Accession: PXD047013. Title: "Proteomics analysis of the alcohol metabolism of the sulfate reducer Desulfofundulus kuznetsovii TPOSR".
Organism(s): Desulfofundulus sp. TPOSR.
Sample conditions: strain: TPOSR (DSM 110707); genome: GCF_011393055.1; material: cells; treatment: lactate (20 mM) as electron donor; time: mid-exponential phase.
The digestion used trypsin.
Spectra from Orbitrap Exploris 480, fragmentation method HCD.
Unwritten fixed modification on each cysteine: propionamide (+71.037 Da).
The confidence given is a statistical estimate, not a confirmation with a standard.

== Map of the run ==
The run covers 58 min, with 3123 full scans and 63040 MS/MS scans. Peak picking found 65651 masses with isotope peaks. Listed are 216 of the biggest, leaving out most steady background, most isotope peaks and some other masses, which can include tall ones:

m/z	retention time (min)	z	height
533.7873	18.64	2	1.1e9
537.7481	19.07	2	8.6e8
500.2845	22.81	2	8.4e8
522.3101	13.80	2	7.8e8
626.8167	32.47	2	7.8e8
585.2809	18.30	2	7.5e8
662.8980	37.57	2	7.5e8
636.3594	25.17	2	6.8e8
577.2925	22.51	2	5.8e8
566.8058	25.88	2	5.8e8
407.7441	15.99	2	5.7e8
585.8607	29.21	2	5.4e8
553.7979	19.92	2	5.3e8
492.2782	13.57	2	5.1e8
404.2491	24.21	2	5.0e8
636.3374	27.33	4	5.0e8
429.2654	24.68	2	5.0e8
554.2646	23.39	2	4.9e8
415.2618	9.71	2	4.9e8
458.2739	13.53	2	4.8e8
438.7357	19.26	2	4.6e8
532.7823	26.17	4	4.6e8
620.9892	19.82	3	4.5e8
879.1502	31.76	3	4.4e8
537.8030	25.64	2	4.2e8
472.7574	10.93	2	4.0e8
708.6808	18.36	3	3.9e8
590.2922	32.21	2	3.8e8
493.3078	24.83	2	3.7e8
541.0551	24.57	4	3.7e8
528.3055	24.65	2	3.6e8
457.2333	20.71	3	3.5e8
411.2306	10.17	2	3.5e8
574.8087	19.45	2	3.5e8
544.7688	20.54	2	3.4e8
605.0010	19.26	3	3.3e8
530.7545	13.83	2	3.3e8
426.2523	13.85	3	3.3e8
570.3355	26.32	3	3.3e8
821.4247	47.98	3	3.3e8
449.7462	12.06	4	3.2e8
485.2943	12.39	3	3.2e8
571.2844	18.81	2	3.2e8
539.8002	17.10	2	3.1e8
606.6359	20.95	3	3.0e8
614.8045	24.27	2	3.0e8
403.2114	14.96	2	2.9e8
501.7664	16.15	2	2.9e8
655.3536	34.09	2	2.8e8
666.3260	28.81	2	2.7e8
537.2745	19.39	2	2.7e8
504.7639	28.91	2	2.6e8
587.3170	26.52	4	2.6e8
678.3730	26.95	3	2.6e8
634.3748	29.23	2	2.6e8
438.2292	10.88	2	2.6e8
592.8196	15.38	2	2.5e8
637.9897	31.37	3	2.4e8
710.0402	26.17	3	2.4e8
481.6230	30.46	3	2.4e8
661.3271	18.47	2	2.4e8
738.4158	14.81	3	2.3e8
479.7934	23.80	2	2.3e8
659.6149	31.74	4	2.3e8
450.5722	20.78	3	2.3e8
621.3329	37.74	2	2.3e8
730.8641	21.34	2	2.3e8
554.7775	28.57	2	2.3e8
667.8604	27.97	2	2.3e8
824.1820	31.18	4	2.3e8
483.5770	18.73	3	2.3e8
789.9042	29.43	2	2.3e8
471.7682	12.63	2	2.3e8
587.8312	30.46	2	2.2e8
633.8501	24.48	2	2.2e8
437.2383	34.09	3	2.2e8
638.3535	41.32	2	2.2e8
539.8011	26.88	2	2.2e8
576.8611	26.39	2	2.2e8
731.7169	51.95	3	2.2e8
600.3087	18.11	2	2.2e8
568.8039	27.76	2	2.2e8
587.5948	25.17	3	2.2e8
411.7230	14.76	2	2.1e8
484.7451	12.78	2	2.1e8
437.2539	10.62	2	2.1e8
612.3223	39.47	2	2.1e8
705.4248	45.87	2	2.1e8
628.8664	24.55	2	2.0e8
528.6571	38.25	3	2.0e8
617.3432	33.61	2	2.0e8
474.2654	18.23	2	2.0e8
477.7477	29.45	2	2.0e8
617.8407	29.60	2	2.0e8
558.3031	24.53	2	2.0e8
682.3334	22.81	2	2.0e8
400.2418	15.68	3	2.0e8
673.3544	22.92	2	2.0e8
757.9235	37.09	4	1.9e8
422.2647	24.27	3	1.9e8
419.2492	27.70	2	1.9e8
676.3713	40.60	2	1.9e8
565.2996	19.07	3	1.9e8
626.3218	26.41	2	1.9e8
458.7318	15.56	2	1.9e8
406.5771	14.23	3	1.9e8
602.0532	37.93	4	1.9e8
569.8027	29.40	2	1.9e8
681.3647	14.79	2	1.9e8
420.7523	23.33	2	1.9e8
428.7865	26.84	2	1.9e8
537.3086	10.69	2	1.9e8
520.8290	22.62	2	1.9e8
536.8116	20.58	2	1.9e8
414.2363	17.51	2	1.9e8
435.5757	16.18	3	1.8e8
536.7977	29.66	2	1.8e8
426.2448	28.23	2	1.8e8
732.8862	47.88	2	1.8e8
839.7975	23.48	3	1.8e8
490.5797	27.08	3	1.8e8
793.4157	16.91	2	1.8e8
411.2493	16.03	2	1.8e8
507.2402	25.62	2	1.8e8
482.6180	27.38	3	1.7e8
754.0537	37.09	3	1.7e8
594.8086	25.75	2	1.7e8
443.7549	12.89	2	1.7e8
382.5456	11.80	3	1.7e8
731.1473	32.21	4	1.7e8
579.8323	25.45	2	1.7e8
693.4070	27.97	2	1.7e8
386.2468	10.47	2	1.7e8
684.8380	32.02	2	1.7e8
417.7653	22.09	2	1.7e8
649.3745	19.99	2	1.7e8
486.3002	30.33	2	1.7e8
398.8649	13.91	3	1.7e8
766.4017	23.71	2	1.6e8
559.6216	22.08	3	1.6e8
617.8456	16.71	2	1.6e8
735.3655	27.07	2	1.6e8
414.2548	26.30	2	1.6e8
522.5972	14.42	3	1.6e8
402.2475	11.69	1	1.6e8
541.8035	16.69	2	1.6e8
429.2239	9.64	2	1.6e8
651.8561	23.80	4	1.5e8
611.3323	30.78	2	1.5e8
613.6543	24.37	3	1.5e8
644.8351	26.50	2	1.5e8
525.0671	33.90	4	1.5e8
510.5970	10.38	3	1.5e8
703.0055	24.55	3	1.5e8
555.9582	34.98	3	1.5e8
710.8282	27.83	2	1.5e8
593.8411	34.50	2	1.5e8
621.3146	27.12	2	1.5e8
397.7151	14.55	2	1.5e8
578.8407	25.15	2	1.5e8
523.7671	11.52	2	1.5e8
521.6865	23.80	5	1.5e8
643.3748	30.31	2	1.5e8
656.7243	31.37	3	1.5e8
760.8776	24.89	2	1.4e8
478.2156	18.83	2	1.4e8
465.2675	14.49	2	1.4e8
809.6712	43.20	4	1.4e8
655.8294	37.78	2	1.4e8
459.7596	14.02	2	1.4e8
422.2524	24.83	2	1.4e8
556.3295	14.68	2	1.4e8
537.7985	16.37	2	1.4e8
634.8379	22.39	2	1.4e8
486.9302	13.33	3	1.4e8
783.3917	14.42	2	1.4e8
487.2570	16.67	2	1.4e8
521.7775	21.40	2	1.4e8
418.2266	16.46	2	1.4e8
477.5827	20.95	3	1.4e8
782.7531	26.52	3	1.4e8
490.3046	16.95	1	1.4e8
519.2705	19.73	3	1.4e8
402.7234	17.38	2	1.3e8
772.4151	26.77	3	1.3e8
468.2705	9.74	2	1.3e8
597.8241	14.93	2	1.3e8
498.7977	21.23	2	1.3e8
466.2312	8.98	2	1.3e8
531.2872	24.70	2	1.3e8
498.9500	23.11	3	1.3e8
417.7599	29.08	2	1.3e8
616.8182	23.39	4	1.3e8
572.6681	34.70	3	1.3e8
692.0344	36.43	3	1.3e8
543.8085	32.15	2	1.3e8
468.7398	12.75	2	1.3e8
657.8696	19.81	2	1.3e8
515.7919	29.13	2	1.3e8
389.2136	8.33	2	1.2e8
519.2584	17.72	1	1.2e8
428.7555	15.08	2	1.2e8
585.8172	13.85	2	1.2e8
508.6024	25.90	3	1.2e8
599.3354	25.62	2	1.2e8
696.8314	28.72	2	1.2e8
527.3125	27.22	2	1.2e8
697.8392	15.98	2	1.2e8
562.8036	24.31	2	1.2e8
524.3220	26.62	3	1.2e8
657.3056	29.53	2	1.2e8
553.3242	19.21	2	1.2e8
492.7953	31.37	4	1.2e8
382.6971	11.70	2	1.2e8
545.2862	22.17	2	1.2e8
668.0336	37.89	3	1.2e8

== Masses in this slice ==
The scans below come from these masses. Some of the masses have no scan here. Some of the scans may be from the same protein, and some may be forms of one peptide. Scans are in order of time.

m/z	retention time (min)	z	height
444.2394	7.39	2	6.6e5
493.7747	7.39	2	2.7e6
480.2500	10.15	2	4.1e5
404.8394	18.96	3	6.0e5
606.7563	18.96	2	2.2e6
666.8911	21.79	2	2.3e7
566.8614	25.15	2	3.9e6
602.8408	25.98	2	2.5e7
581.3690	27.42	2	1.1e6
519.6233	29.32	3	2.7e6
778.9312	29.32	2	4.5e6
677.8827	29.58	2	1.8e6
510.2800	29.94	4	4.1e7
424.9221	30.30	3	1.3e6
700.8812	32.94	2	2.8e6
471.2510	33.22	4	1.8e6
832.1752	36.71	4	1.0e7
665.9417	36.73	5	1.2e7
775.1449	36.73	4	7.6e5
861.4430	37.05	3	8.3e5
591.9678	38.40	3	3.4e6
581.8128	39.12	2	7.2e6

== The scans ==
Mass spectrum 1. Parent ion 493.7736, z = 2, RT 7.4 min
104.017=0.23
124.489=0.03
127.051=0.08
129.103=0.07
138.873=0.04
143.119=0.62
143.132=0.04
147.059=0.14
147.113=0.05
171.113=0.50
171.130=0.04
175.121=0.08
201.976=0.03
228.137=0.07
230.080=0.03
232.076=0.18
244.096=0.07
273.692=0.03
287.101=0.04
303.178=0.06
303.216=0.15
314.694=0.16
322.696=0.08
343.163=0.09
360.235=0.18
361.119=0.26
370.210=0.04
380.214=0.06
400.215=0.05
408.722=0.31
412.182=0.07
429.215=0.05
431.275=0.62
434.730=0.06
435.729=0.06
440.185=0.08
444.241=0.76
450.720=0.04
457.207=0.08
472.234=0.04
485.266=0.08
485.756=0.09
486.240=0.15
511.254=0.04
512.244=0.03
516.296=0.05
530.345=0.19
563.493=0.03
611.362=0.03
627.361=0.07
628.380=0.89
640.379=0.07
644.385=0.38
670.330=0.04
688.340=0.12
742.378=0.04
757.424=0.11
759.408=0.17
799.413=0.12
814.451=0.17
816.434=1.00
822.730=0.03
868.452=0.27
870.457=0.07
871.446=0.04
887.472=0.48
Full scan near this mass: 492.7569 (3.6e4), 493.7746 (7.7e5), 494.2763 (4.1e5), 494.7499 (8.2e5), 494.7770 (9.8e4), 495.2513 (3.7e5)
Annotated peaks: y1 +K = 147.113 | y2 +R = 303.216 | y3 +G = 360.235 | y4 +A = 431.275 | y5 +V = 530.345 | y6 +N = 644.385 | y6²⁺ = 322.696 | y7 +D = 759.408 | y7²⁺ = 380.214 | y8 +G = 816.434 | y8²⁺ = 408.722 | y9 +A = 887.472 | y9²⁺ = 444.241 | b2 +VA = 171.113 | b3 +G = 228.137 | b4 +D = 343.163 | b5 +N = 457.207 | y1-H2O = 129.103 | y6-NH3 = 627.361 | y7-NH3 = 742.378 | y8-NH3 = 799.413 | y8-NH3²⁺ = 400.215 | y9-NH3 = 870.457 | y9-NH3²⁺ = 435.729 | b5-NH3 = 440.185 | a2 = 143.119 | a5 = 429.215 | p-NH3²⁺ = 485.266 | int(DN) = 230.080 | int(AGD) = 244.096 | int(GDN) = 287.101
Assignment: VAGDNVAGRK (confidence 99%)

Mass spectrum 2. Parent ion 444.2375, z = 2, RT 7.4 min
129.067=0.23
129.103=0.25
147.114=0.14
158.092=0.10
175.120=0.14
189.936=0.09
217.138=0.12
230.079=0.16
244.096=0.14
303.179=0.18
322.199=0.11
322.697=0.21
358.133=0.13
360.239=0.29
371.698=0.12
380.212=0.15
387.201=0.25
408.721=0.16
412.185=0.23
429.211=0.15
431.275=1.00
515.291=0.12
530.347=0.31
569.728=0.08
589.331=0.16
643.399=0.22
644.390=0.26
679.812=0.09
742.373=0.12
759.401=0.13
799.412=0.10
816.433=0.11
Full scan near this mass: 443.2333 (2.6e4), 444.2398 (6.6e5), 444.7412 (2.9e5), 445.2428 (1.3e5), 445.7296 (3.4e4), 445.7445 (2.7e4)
Against scan 1, this peptide measures about 99.07 Da lighter. The two peak together, so the shorter may have broken off the longer in the ion source. Shared peaks include scan 1's y4, y5, y6, y6²⁺, y7, y7²⁺, y8 and y8²⁺. Shifted by that mass: that scan's b3 to 129.067 (b2 here), b4 to 244.096 (b3 here), b5 to 358.133 (b4 here).
Annotated peaks: y1 +K = 147.114 | y3 +GR = 360.239 | y4 +A = 431.275 | y5 +V = 530.347 | y6 +N = 644.390 | y6²⁺ = 322.697 | y7 +D = 759.401 | y7²⁺ = 380.212 | y8 +G = 816.433 | y8²⁺ = 408.721 | b2 +AG = 129.067 | b3 +D = 244.096 | b4 +N = 358.133 | y1-H2O = 129.103 | y7-NH3 = 742.373 | y7-NH3²⁺ = 371.698 | y8-NH3 = 799.412 | int(DN) = 230.079
Assignment: AGDNVAGRK (confidence 90%)

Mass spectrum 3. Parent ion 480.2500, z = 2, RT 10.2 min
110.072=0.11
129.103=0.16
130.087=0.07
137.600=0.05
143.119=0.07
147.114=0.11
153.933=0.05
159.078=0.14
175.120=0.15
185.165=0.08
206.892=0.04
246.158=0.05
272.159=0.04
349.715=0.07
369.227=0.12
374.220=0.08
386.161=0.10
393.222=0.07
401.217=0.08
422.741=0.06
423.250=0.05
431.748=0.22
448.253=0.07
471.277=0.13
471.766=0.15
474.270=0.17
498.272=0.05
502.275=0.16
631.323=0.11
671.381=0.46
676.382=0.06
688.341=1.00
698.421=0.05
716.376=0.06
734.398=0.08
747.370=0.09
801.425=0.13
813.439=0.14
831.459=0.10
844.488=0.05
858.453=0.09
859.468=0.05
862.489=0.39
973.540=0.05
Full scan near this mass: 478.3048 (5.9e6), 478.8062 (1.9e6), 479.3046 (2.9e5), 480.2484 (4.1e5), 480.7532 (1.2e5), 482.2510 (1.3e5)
Annotated peaks: y1 +R = 175.120 | y2 +A = 246.158 | y3 +Q = 374.220 | y4 +Q = 502.275 | y5 +E = 631.323 | y6 +G = 688.341 | y7 +L = 801.425 | y7²⁺ = 401.217 | y8 +G = 858.453 | b2 +TG = 159.078 | b3 +L = 272.159
Assignment: TGLGEQQAR (confidence 99%)

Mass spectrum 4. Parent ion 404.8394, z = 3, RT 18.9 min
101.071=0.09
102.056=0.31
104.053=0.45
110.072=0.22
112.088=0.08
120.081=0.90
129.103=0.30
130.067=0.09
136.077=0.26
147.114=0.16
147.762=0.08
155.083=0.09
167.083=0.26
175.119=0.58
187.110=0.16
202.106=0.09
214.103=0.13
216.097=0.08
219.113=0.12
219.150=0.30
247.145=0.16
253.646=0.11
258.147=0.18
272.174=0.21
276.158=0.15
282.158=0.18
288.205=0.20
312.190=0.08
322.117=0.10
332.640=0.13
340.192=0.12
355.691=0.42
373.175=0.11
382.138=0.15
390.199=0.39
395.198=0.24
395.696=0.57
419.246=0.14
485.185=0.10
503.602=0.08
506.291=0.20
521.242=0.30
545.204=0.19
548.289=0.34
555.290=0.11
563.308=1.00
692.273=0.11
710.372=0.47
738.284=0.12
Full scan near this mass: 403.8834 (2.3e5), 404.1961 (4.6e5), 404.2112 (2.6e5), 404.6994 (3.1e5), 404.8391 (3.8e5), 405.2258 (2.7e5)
Annotated peaks: y1 +K = 147.114 | y2 +E = 276.158 | y3 +N = 390.199 | y4 +M = 521.242 | b3 +DEH = 382.138 | b4 +Y = 545.204 | b5 +F = 692.273 | y1-H2O = 129.103 | y2-H2O = 258.147 | y2-NH3²⁺ = 130.067 | y3-NH3 = 373.175 | imm E = 102.056 | imm M = 104.053 | imm H = 110.072 | imm F = 120.081 | imm Y = 136.077
Assignment: DEHYFMNEK (confidence 99%)

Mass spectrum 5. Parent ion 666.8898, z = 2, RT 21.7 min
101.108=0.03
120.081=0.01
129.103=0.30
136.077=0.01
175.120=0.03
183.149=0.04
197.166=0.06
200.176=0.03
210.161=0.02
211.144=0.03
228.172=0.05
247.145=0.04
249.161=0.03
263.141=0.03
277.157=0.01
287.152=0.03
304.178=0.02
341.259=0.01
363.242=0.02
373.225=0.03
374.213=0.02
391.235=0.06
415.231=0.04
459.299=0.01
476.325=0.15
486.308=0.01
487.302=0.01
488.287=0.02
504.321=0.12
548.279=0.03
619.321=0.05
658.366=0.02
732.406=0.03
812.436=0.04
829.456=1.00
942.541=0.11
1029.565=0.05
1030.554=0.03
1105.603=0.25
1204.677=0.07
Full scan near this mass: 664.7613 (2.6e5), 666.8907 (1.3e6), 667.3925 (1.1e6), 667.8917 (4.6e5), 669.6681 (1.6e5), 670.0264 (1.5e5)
Annotated peaks: y1 +R = 175.120 | y5 = 548.279 | y6 +A = 619.321 | y7 +L = 732.406 | y8 +P = 829.456 | y8²⁺ = 415.231 | y9 +I = 942.541 | y10 +Y = 1105.603 | y11 +V = 1204.677 | b2 +KV = 228.172 | b3 +Y = 391.235 | b4 +I = 504.321 | y8-NH3 = 812.436 | b2-H2O = 210.161 | b2-NH3 = 211.144 | b3-H2O = 373.225 | b3-NH3 = 374.213 | b4-H2O = 486.308 | a1 = 101.108 | a2 = 200.176 | a3 = 363.242 | a4 = 476.325 | int(YI-CO) = 249.161 | int(VY) = 263.141 | int(YI) = 277.157 | imm Y = 136.077
Assignment: KVYIPLASTANR (confidence 99%)

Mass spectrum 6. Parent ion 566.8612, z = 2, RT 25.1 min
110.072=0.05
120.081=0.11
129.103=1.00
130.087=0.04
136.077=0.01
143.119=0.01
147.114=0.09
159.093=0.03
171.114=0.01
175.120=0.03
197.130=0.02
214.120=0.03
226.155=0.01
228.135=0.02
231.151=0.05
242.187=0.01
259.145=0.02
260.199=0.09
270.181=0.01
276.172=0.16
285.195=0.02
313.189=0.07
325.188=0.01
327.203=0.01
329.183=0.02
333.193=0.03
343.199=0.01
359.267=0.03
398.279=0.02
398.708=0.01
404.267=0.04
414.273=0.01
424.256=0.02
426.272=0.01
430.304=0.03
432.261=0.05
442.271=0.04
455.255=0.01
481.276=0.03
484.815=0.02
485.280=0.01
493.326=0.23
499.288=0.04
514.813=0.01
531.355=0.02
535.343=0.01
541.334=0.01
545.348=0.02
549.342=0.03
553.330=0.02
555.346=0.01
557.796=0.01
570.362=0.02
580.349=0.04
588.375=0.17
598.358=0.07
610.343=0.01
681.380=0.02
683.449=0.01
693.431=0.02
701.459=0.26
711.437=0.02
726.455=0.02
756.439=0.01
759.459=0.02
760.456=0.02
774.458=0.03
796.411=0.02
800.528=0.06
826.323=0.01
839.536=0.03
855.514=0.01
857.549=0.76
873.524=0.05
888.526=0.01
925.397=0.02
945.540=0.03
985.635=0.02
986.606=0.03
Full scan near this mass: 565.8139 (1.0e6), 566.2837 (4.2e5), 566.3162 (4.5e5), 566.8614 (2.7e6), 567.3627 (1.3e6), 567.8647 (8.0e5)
Annotated peaks: y1 +K = 147.114 | y2 +L = 260.199 | y3 +V = 359.267 | y4 +A = 430.304 | y5 +T = 531.355 | y6 +G = 588.375 | y7 +L = 701.459 | y8 +V = 800.528 | y9 +G = 857.549 | y10²⁺ +K = 493.326 | b2 +FK = 276.172 | b3 +G = 333.193 | b4 +V = 432.261 | b5 +L = 545.348 | b8 +GTA = 774.458 | b9 +V = 873.524 | b10 +L = 986.606 | y1-H2O = 129.103 | y1-NH3 = 130.087 | y2-H2O = 242.187 | y6-H2O = 570.362 | y7-H2O = 683.449 | y9-H2O = 839.536 | y10-NH3²⁺ = 484.815 | b2-NH3 = 259.145 | b8-H2O = 756.439 | b9-H2O = 855.514 | a4 = 404.267 | int(LG-CO) = 143.119 | int(LG) = 171.114 | int(GVL) = 270.181 | int(KGV) = 285.195 | int(GVLG) = 327.203 | int(GTAV) = 329.183 | int(LGTA) = 343.199 | int(KGVL) = 398.279 | imm F = 120.081
Assignment: FKGVLGTAVLK (confidence 99%)

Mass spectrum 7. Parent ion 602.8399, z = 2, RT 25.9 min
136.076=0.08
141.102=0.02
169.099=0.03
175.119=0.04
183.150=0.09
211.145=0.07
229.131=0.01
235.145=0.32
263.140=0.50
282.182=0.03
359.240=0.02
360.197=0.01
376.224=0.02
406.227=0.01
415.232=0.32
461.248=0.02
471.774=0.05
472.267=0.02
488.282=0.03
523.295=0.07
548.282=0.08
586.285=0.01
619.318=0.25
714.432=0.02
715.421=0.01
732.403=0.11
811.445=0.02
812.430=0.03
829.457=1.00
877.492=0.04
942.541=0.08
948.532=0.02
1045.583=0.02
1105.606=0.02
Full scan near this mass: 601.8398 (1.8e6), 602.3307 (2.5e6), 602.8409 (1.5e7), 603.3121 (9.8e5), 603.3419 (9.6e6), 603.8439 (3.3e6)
Against scan 5, the neutral mass is about 128.10 Da lighter. Recurring here: that scan's y1, y5, y6, y7, y8, y8²⁺, y9 and y10. Shifted by that mass: that scan's b3 to 263.140 (b2 here), b4 to 376.224 (b3 here).
Annotated peaks: y1 +R = 175.119 | y3 +AN = 360.197 | y4 +T = 461.248 | y5 +S = 548.282 | y6 +A = 619.318 | y7 +L = 732.403 | y8 +P = 829.457 | y8²⁺ = 415.232 | y9 +I = 942.541 | y9²⁺ = 471.774 | y10 +Y = 1105.606 | b2 +VY = 263.140 | b3 +I = 376.224 | y8-H2O = 811.445 | y8-NH3 = 812.430 | y8-H2O²⁺ = 406.227 | a2 = 235.145 | int(IP-CO) = 183.150 | int(IP) = 211.145 | int(PLA) = 282.182 | imm Y = 136.076
Assignment: VYIPLASTANR (confidence 99%)

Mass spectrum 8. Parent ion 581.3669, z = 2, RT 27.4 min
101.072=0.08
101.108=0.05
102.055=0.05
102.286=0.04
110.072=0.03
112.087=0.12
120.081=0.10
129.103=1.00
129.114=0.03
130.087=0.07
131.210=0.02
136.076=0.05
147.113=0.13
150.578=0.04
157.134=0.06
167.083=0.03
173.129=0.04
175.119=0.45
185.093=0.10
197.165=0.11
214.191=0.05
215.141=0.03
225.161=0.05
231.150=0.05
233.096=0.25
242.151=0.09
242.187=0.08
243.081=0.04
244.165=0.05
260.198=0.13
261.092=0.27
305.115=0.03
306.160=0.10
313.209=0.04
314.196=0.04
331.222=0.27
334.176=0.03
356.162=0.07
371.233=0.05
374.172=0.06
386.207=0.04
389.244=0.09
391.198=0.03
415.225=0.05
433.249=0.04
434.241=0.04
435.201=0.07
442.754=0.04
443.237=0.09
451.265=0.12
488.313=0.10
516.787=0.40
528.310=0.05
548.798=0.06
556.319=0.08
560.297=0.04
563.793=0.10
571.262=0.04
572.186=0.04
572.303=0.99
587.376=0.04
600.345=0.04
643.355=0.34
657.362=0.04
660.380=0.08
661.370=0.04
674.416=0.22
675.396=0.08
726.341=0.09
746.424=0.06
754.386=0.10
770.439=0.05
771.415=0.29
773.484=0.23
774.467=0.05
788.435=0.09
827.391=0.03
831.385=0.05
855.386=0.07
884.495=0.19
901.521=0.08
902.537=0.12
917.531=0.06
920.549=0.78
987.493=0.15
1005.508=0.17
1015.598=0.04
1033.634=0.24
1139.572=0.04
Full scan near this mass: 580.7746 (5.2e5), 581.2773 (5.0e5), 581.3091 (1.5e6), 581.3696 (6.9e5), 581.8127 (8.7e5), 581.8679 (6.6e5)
Annotated peaks: y1 +K = 147.113 | y2 +L = 260.198 | y3 +E = 389.244 | y5 +VV = 587.376 | y8 +FVS = 920.549 | y9 +I = 1033.634 | b2 +KI = 242.187 | b6 = 674.416 | b7 +V = 773.484 | b8 +E = 902.537 | y1-H2O = 129.103 | y1-NH3 = 130.087 | y3-H2O = 371.233 | b2-NH3 = 225.161 | a1 = 101.108 | a2 = 214.191 | int(FVS) = 334.176 | int(FVSV) = 433.249 | imm E = 102.055 | imm F = 120.081
Assignment: KIFVSVVELK (confidence 99%)

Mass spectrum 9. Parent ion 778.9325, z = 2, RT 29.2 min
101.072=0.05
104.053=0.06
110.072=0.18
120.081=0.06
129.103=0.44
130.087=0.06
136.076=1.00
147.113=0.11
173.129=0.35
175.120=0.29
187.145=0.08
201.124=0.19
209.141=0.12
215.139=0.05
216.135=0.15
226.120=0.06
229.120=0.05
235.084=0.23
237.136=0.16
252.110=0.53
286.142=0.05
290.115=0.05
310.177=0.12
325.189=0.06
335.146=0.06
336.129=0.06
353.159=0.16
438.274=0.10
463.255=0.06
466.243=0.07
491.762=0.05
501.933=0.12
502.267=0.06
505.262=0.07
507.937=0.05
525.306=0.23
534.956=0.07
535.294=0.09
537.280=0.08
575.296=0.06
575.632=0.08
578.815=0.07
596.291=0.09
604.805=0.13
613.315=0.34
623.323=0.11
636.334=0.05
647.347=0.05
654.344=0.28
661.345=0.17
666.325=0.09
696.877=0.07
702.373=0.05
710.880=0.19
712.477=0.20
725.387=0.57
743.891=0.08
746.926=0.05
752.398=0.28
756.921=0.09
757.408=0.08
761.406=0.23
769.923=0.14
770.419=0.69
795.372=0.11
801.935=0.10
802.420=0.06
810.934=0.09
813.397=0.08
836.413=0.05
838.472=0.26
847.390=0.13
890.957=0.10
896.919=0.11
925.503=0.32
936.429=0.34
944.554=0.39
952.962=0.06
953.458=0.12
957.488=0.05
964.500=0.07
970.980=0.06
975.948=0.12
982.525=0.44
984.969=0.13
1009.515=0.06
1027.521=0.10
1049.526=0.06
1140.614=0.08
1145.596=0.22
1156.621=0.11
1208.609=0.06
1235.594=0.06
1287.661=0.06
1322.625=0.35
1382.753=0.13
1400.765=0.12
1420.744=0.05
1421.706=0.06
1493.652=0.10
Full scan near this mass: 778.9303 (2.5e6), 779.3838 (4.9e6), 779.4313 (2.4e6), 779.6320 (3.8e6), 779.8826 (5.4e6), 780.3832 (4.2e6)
Annotated peaks: y1 +R = 175.120 | y8 = 944.554 | y10 +PD = 1156.621 | y10²⁺ = 578.815 | y11 +M = 1287.661 | y12 +L = 1400.765 | b5 = 613.315 | b7 +AE = 813.397 | b9 +IT = 1027.521 | b10 +I = 1140.614 | b12 +IE = 1382.753 | b5-NH3 = 596.291 | b7-H2O = 795.372 | b9-H2O = 1009.515 | b9-H2O²⁺ = 505.262 | p-H2O²⁺ = 769.923 | p-NH3²⁺ = 770.419 | imm M = 104.053
Assignment: RLMPDAEITIIER (confidence 99%)

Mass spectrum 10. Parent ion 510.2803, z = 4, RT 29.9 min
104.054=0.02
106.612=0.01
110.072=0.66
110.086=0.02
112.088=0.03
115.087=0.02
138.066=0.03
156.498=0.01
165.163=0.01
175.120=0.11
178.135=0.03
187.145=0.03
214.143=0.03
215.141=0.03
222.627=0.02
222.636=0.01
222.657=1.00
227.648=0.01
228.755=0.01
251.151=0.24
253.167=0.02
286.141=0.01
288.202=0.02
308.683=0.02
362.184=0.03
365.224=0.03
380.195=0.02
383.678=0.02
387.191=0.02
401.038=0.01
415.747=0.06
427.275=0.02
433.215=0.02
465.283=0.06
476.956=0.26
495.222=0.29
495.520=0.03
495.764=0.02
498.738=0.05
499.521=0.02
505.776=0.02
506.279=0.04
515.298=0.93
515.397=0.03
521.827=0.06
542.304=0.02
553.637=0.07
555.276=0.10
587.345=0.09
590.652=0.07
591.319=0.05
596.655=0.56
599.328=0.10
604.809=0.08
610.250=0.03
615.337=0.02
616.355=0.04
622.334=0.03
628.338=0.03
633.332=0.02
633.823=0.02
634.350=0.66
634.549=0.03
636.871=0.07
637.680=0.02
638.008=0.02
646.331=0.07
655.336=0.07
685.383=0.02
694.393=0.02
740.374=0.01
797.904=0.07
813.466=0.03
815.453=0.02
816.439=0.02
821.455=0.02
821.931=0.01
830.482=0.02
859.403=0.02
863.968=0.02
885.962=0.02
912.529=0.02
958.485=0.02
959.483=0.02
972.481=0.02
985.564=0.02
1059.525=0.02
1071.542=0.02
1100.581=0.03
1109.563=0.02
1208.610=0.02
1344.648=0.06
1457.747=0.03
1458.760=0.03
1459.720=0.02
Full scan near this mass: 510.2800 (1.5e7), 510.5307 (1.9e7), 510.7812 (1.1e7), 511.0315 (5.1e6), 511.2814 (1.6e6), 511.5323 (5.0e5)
Annotated peaks: y1 +R = 175.120 | y3²⁺ +LR = 222.657 | y5 +GD = 616.355 | y5²⁺ = 308.683 | y6²⁺ +L = 365.224 | y7 +T = 830.482 | y7²⁺ = 415.747 | y8²⁺ +V = 465.283 | y9²⁺ +L = 521.827 | y10²⁺ +M = 587.345 | y12³⁺ +RV = 476.956 | y13³⁺ +D = 515.298 | y14³⁺ +D = 553.637 | y15³⁺ +E = 596.655 | y16³⁺ +I = 634.350 | b2 +HI = 251.151 | b3 +E = 380.195 | b4 +D = 495.222 | b5 +D = 610.250 | b6²⁺ +R = 383.678 | b7²⁺ +V = 433.215 | b8²⁺ +M = 498.738 | b9²⁺ +L = 555.276 | b10 +V = 1208.610 | b10²⁺ = 604.809 | b11²⁺ +T = 655.336 | b14²⁺ +LGD = 797.904 | y3-NH3 = 427.275 | y3-NH3²⁺ = 214.143 | y4-NH3 = 542.304 | y5-NH3 = 599.328 | y7-NH3 = 813.466 | y8-NH3 = 912.529 | y15-NH3²⁺ = 885.962 | b3-H2O = 362.184 | b11-H2O²⁺ = 646.331 | p-H2O⁴⁺ = 505.776 | int(TL-CO) = 187.145 | int(TL) = 215.141 | int(LGD) = 286.141 | int(TLGD) = 387.191 | imm M = 104.054 | imm H = 110.072 | imm R-NH3 = 112.088
Assignment: HIEDDRVMLVTLGDLRR (confidence 99%)

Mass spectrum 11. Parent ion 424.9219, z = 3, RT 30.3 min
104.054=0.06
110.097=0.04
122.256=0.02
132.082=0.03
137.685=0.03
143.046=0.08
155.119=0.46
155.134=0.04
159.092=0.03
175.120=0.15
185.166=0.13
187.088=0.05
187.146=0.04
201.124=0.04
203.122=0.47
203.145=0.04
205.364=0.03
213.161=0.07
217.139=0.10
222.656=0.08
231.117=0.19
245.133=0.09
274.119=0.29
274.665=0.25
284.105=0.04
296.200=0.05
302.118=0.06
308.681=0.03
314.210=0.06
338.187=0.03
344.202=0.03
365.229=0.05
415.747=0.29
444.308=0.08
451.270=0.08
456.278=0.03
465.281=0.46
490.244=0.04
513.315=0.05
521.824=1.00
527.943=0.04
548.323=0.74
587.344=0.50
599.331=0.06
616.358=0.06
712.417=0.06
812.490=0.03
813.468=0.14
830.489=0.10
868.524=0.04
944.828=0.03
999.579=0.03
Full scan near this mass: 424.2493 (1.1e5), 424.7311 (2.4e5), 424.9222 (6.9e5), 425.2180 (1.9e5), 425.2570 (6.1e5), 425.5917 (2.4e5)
Compared with scan 10, the neutral mass is about 765.35 Da lighter. Recurring here: that scan's y3²⁺, y5, y5²⁺, y7, y7²⁺, y8²⁺, y9²⁺ and y10²⁺.
Annotated peaks: y1 +R = 175.120 | y3 +LR = 444.308 | y3²⁺ = 222.656 | y5 +GD = 616.358 | y5²⁺ = 308.681 | y7 +TL = 830.489 | y7²⁺ = 415.747 | y8²⁺ +V = 465.281 | y9²⁺ +L = 521.824 | y10²⁺ +M = 587.344 | b2 +VM = 231.117 | b3 +L = 344.202 | y5-NH3 = 599.331 | y6-NH3 = 712.417 | y7-NH3 = 813.468 | y8-H2O²⁺ = 456.278 | y9-NH3²⁺ = 513.315 | a2 = 203.122 | int(LV-CO) = 185.166 | int(VT) = 201.124 | int(LV) = 213.161 | int(ML-CO) = 217.139 | int(ML) = 245.133 | int(LVT-H2O) = 296.200 | int(LVT) = 314.210 | imm M = 104.054
Assignment: VMLVTLGDLRR (confidence 99%)

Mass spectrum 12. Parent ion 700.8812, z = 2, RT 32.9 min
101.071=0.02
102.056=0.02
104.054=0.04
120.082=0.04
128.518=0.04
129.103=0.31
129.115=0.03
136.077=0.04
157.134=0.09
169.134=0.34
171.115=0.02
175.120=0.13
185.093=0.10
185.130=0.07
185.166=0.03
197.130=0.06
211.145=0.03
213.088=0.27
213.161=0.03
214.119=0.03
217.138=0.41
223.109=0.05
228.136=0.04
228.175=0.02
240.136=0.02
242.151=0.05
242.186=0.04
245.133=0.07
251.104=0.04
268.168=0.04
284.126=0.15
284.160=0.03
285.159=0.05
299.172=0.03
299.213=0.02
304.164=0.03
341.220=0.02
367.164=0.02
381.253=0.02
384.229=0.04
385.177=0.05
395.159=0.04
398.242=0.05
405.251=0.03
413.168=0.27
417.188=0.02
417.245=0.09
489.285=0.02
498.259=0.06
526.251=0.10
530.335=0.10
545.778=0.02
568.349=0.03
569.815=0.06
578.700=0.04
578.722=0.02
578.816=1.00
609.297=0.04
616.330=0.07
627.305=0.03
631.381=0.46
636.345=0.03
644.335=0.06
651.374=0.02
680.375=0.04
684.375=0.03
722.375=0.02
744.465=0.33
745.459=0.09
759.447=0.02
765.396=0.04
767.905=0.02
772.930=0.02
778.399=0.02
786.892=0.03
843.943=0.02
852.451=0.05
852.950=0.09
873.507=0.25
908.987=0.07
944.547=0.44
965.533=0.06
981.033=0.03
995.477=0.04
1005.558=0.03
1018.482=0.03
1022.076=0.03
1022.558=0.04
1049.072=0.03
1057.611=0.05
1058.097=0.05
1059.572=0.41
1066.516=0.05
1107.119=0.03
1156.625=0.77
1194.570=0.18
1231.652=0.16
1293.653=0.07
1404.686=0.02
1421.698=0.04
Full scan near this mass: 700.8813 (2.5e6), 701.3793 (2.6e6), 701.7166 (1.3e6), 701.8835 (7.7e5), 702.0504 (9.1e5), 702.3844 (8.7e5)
Compared with scan 9, the neutral mass is about 156.10 Da lighter. Recurring here: scan 9's y1, y8, y10 and y10²⁺.
Annotated peaks: y1 +R = 175.120 | y2 +E = 304.164 | y3 +I = 417.245 | y4 +I = 530.335 | y5 +T = 631.381 | y6 +I = 744.465 | y7 +E = 873.507 | y8 +A = 944.547 | y9 +D = 1059.572 | y10 +P = 1156.625 | y10²⁺ = 578.816 | y11²⁺ +M = 644.335 | b2 +LM = 245.133 | y10-H2O²⁺ = 569.815 | a2 = 217.138 | int(PD-CO) = 185.093 | int(PD) = 213.088 | int(PDA) = 284.126 | int(PDAE) = 413.168 | int(PDAEI) = 526.251 | int(PDAEIT) = 627.305 | imm E = 102.056 | imm M = 104.054 | imm R = 129.115
Assignment: LMPDAEITIIER (confidence 99%)
Likely interfering peptide: LAGGVAVIQVGAATETEMKEK (3+, m/z 701.38): b2 = 185.130 | b3 = 242.151 | b4 = 299.172 | b5 = 398.242 | b7 = 568.349 | y8 = 995.477 | y9 = 1066.516 | y11 = 1194.570 | y13 = 1421.698

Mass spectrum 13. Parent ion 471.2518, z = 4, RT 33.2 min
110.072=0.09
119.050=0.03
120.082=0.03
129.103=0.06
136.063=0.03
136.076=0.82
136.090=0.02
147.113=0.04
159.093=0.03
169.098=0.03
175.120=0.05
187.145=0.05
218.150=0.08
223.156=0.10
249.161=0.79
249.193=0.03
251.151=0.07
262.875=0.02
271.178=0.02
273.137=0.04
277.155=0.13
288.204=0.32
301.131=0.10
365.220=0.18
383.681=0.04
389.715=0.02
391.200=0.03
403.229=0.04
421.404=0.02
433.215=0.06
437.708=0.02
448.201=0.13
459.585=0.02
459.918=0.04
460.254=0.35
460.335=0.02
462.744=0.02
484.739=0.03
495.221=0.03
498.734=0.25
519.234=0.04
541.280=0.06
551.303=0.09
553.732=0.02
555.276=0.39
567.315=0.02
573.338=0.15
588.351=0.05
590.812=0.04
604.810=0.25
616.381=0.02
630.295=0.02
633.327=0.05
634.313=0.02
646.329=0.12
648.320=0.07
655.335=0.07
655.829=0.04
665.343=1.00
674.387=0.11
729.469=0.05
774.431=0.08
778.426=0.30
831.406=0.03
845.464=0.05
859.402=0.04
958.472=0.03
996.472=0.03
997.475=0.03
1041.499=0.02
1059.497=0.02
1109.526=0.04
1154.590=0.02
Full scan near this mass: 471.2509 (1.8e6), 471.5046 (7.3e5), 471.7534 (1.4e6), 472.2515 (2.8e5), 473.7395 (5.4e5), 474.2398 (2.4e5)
Against scan 10, the neutral mass is about 156.11 Da lighter. Shared peaks include that scan's b4, b6²⁺, b7²⁺, b8²⁺, b9²⁺, b10²⁺, b11²⁺ and y1.
Annotated peaks: y1 +R = 175.120 | y2 +L = 288.204 | y3 +D = 403.229 | y4 +G = 460.254 | y5 +L = 573.338 | y6 +T = 674.387 | b2 +HI = 251.151 | b4 +ED = 495.221 | b6²⁺ +DR = 383.681 | b7²⁺ +V = 433.215 | b8²⁺ +M = 498.734 | b9²⁺ +L = 555.276 | b10²⁺ +V = 604.810 | b11²⁺ +T = 655.335 | y2-NH3 = 271.178 | y2-NH3²⁺ = 136.090 | b11-H2O²⁺ = 646.329 | a2 = 223.156 | imm H = 110.072
Assignment: HIEDDRVMLVTLGDLR (confidence 90%)

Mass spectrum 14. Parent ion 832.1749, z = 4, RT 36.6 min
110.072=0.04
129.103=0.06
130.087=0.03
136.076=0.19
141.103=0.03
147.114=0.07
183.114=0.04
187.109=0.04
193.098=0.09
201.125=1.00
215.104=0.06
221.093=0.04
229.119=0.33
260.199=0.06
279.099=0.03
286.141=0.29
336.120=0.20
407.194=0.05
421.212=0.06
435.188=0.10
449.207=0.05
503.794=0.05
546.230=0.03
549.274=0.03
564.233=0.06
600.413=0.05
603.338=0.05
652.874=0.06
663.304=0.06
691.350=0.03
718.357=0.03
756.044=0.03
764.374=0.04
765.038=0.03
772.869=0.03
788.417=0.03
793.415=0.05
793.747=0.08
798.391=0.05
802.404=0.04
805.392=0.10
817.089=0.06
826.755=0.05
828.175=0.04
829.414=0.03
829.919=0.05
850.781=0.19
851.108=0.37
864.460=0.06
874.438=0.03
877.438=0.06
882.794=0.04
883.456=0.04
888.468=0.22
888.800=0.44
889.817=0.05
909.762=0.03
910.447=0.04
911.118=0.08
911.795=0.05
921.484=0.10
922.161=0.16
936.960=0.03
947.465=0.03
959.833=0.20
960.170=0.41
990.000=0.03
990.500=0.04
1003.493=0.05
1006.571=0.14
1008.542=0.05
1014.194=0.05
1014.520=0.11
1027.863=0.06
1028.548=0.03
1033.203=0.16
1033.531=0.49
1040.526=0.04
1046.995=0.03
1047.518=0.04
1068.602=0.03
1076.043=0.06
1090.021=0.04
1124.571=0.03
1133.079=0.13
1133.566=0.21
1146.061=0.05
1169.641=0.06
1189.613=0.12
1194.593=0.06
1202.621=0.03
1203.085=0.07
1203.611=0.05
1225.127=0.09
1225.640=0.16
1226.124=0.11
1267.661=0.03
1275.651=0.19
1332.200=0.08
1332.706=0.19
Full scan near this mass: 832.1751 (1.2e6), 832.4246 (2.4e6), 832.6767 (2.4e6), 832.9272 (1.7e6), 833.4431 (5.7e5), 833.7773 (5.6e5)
Annotated peaks: y1 +K = 147.114 | y2 +I = 260.199 | y5 +NLL = 600.413 | y9 = 1006.571 | y9²⁺ = 503.794 | y10 +Y = 1169.641 | y11 +Y = 1332.706 | y15²⁺ = 921.484 | y16²⁺ +H = 990.000 | y17²⁺ +T = 1040.526 | y18²⁺ +A = 1076.043 | y19²⁺ +N = 1133.079 | y20²⁺ +I = 1189.613 | y20³⁺ = 793.415 | y21²⁺ +A = 1225.127 | y21³⁺ = 817.089 | y22²⁺ +T = 1275.651 | y22³⁺ = 850.781 | y23²⁺ +I = 1332.200 | y23³⁺ = 888.468 | y25³⁺ +DV = 959.833 | y26³⁺ +Y = 1014.194 | y27³⁺ +G = 1033.203 | b2 +DL = 229.119 | b3 +G = 286.141 | b4 +Y = 449.207 | b5 +D = 564.233 | b6 +V = 663.304 | b8 +IT = 877.438 | y1-H2O = 129.103 | y1-NH3 = 130.087 | y19-NH3²⁺ = 1124.571 | b5-H2O = 546.230 | a2 = 201.125 | a4 = 421.212 | int(DV-CO) = 187.109 | int(GY-CO) = 193.098 | int(DV) = 215.104 | int(GY) = 221.093 | int(YD) = 279.099 | int(GYD) = 336.120 | int(GYDV) = 435.188 | imm H = 110.072 | imm Y = 136.076 | y20³⁺ M+1 = 793.747 | y22³⁺ M+1 = 851.108 | y23³⁺ M+1 = 888.800 | y25³⁺ M+1 = 960.170 | y16²⁺ M+1 = 990.500 | y26³⁺ M+1 = 1014.520 | y27³⁺ M+1 = 1033.531
Assignment: DLGYDVITAINATHDRTHYYPGHDNLLIK (confidence 99%)

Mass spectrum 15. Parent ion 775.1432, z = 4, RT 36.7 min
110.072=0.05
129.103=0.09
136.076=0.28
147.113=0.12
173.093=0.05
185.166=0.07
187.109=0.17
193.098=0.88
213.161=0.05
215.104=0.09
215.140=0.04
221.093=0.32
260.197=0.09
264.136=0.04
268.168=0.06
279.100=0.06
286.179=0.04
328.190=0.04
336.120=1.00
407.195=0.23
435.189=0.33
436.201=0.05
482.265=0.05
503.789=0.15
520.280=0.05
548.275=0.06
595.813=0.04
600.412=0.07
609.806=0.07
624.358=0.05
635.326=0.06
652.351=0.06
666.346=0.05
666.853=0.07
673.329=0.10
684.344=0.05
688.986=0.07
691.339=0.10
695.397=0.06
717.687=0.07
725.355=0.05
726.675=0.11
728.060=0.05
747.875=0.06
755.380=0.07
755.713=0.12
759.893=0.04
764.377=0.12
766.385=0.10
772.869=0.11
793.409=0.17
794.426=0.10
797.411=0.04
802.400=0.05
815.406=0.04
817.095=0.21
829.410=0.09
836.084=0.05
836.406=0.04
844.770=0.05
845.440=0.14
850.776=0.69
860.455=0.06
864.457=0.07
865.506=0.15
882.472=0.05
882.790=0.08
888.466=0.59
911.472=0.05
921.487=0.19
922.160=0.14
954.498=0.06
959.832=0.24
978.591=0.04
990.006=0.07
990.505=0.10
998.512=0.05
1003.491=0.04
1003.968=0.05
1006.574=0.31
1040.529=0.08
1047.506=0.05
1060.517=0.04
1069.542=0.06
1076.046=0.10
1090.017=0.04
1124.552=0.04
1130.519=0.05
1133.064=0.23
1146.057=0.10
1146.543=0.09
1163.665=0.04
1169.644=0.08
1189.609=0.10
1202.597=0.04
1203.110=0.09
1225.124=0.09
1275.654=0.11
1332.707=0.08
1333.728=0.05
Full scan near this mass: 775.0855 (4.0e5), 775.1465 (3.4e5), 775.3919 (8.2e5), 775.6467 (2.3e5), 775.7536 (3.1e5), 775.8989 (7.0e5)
Compared with scan 14, the neutral mass is about 228.13 Da lighter. The two peak together, so the shorter may have broken off the longer in the ion source. The peaks in common include that scan's y20²⁺, y20³⁺, y21²⁺, y21³⁺, y22²⁺, y22³⁺, y23³⁺ and y25³⁺.
Annotated peaks: y1 +K = 147.113 | y2 +I = 260.197 | y5 +NLL = 600.412 | y9 = 1006.574 | y9²⁺ = 503.789 | y10 +Y = 1169.644 | y11 +Y = 1332.707 | y11²⁺ = 666.853 | y16²⁺ = 990.006 | y17²⁺ +T = 1040.529 | y18²⁺ +A = 1076.046 | y19²⁺ +N = 1133.064 | y19³⁺ = 755.713 | y20²⁺ +I = 1189.609 | y20³⁺ = 793.409 | y21²⁺ +A = 1225.124 | y21³⁺ = 817.095 | y22²⁺ +T = 1275.654 | y22³⁺ = 850.776 | y23³⁺ +I = 888.466 | y24³⁺ +V = 921.487 | y25³⁺ +D = 959.832 | b2 +GY = 221.093 | b3 +D = 336.120 | b4 +V = 435.189 | b5 +I = 548.275 | b14²⁺ = 764.377 | y1-H2O = 129.103 | y19-NH3²⁺ = 1124.552 | b14-H2O²⁺ = 755.380 | a2 = 193.098 | a4 = 407.195 | a5 = 520.280 | int(TA) = 173.093 | int(VI-CO) = 185.166 | int(DV-CO) = 187.109 | int(VI) = 213.161 | int(DV) = 215.104 | int(IT) = 215.140 | int(ITA-H2O) = 268.168 | int(YD) = 279.100 | int(ITA) = 286.179 | int(DVI) = 328.190 | imm H = 110.072 | imm Y = 136.076 | y16²⁺ M+1 = 990.505
Assignment: GYDVITAINATHDRTHYYPGHDNLLIK (confidence 99%)

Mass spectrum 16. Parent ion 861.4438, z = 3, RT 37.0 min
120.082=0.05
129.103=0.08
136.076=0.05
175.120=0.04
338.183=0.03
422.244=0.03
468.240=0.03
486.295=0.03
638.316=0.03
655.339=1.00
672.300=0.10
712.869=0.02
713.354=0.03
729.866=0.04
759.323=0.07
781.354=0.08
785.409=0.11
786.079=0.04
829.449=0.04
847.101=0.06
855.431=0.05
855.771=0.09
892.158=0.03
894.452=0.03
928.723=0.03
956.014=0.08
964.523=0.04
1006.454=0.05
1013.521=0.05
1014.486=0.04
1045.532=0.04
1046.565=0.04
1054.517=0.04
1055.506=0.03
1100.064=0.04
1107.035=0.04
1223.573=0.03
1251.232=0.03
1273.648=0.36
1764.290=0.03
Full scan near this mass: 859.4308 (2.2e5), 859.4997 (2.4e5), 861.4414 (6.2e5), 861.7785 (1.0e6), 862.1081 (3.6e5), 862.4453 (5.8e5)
Annotated peaks: y1 +R = 175.120 | y2 +Y = 338.183 | y10²⁺ = 655.339 | y15²⁺ = 956.014 | y16²⁺ +D = 1013.521 | y19³⁺ +RGD = 785.409 | b6 = 672.300 | b9 +FIL = 1045.532 | b11 +LD = 1273.648 | p-H2O³⁺ = 855.431 | p-NH3³⁺ = 855.771 | imm F = 120.082 | imm Y = 136.076
Assignment: LDRGDDFILLDVRTPEQFNYR (confidence 90%)

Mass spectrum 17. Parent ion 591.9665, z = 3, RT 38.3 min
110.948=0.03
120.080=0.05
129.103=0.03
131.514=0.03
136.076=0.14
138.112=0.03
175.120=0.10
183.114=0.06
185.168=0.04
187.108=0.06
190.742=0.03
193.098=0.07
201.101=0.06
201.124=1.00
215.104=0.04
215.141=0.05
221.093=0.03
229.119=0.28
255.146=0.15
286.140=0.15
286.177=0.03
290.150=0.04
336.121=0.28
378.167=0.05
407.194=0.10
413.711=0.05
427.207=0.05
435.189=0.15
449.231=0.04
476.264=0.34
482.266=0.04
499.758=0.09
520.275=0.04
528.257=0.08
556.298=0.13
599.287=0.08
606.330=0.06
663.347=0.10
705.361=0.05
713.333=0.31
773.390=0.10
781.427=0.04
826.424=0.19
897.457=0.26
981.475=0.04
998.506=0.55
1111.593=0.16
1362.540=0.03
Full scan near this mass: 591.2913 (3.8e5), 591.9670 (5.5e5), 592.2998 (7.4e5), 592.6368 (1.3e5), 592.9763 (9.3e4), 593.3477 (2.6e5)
Relative to scan 14, the neutral mass is about 1551.79 Da lighter. Shared peaks include scan 14's b2 and b3. Moved by the same mass, divided by the ion's charge: scan 14's y20²⁺ to 413.711 (y7²⁺ here), y21²⁺ to 449.231 (y8²⁺ here), y22²⁺ to 499.758 (y9²⁺ here), y23²⁺ to 556.298 (y10²⁺ here).
Annotated peaks: y1 +R = 175.120 | y2 +D = 290.150 | y3 +H = 427.207 | y4 +T = 528.257 | y5 +A = 599.287 | y6 +N = 713.333 | y7 +I = 826.424 | y7²⁺ = 413.711 | y8 +A = 897.457 | y8²⁺ = 449.231 | y9 +T = 998.506 | y9²⁺ = 499.758 | y10 +I = 1111.593 | y10²⁺ = 556.298 | y12²⁺ +DV = 663.347 | y14²⁺ +GY = 773.390 | b2 +DL = 229.119 | b3 +G = 286.140 | y9-NH3 = 981.475 | a2 = 201.124 | int(DV-CO) = 187.108 | int(GY-CO) = 193.098 | int(DV) = 215.104 | int(IT) = 215.141 | int(GY) = 221.093 | int(ITA) = 286.177 | int(GYD) = 336.121 | int(YDV) = 378.167 | int(GYDV) = 435.189 | imm Y = 136.076
Assignment: DLGYDVITAINATHDR (confidence 99%)

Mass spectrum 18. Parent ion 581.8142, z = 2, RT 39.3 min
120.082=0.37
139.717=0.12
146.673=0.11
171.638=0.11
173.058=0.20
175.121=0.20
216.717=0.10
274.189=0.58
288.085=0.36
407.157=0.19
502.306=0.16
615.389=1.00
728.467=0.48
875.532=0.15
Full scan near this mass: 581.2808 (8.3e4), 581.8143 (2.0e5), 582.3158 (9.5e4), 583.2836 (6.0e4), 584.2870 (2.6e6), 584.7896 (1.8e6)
Annotated peaks: y1 +R = 175.121 | y2 +V = 274.189 | y4 +LD = 502.306 | y5 +L = 615.389 | y6 +I = 728.467 | y7 +F = 875.532 | b2 +GD = 173.058 | b3 +D = 288.085 | imm F = 120.082
Assignment: GDDFILLDVR (confidence 99%)

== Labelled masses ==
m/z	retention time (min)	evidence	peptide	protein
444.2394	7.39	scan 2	AGDNVAGRK	NADPH-dependent 2,4-dienoyl-CoA reductase, sulfur reductase (A0A1M6GIJ0)
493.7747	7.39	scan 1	VAGDNVAGRK	NADPH-dependent 2,4-dienoyl-CoA reductase, sulfur reductase (A0A1M6GIJ0)
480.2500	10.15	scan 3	TGLGEQQAR	NADPH-dependent 2,4-dienoyl-CoA reductase, sulfur reductase (A0A1M6GIJ0)
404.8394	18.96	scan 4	DEHYFMNEK	NADPH-dependent 2,4-dienoyl-CoA reductase, sulfur reductase (A0A1M6GIJ0)
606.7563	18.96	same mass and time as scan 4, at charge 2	DEHYFMNEK	NADPH-dependent 2,4-dienoyl-CoA reductase, sulfur reductase (A0A1M6GIJ0)
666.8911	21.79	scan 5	KVYIPLASTANR	NADPH-dependent 2,4-dienoyl-CoA reductase, sulfur reductase (A0A1M6GIJ0)
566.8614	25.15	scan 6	FKGVLGTAVLK	a variant or close relative of NADPH-dependent 2,4-dienoyl-CoA reductase, sulfur reductase (A0A1M6GIJ0)
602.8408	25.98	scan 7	VYIPLASTANR	NADPH-dependent 2,4-dienoyl-CoA reductase, sulfur reductase (A0A1M6GIJ0)
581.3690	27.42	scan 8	KIFVSVVELK	NADPH-dependent 2,4-dienoyl-CoA reductase, sulfur reductase (A0A1M6GIJ0)
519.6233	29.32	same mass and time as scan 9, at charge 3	RLMPDAEITIIER	NADPH-dependent 2,4-dienoyl-CoA reductase, sulfur reductase (A0A1M6GIJ0)
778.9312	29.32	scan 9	RLMPDAEITIIER	NADPH-dependent 2,4-dienoyl-CoA reductase, sulfur reductase (A0A1M6GIJ0)
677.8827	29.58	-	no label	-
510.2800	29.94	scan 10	HIEDDRVMLVTLGDLRR	NADPH-dependent 2,4-dienoyl-CoA reductase, sulfur reductase (A0A1M6GIJ0)
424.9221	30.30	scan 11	VMLVTLGDLRR	NADPH-dependent 2,4-dienoyl-CoA reductase, sulfur reductase (A0A1M6GIJ0)
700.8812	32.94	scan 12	LMPDAEITIIER	NADPH-dependent 2,4-dienoyl-CoA reductase, sulfur reductase (A0A1M6GIJ0)
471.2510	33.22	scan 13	HIEDDRVMLVTLGDLR	NADPH-dependent 2,4-dienoyl-CoA reductase, sulfur reductase (A0A1M6GIJ0)
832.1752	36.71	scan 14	DLGYDVITAINATHDRTHYYPGHDNLLIK	NADPH-dependent 2,4-dienoyl-CoA reductase, sulfur reductase (A0A1M6GIJ0)
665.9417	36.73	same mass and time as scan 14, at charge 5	DLGYDVITAINATHDRTHYYPGHDNLLIK	NADPH-dependent 2,4-dienoyl-CoA reductase, sulfur reductase (A0A1M6GIJ0)
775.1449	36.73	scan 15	GYDVITAINATHDRTHYYPGHDNLLIK	NADPH-dependent 2,4-dienoyl-CoA reductase, sulfur reductase (A0A1M6GIJ0)
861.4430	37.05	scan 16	LDRGDDFILLDVRTPEQFNYR	NADPH-dependent 2,4-dienoyl-CoA reductase, sulfur reductase (A0A1M6GIJ0)
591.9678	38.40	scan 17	DLGYDVITAINATHDR	NADPH-dependent 2,4-dienoyl-CoA reductase, sulfur reductase (A0A1M6GIJ0)
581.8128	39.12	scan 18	GDDFILLDVR	NADPH-dependent 2,4-dienoyl-CoA reductase, sulfur reductase (A0A1M6GIJ0)

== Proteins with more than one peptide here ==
- Scans 1, 2, 3, 4, 5, 6, 7, 8, 9, 10, 11, 12, 13, 14, 15, 16, 17 and 18: 18 peptides of NADPH-dependent 2,4-dienoyl-CoA reductase, sulfur reductase (SAMN02745219_01747, A0A1M6GIJ0, Desulfofundulus thermosubterraneus) or of its close relatives.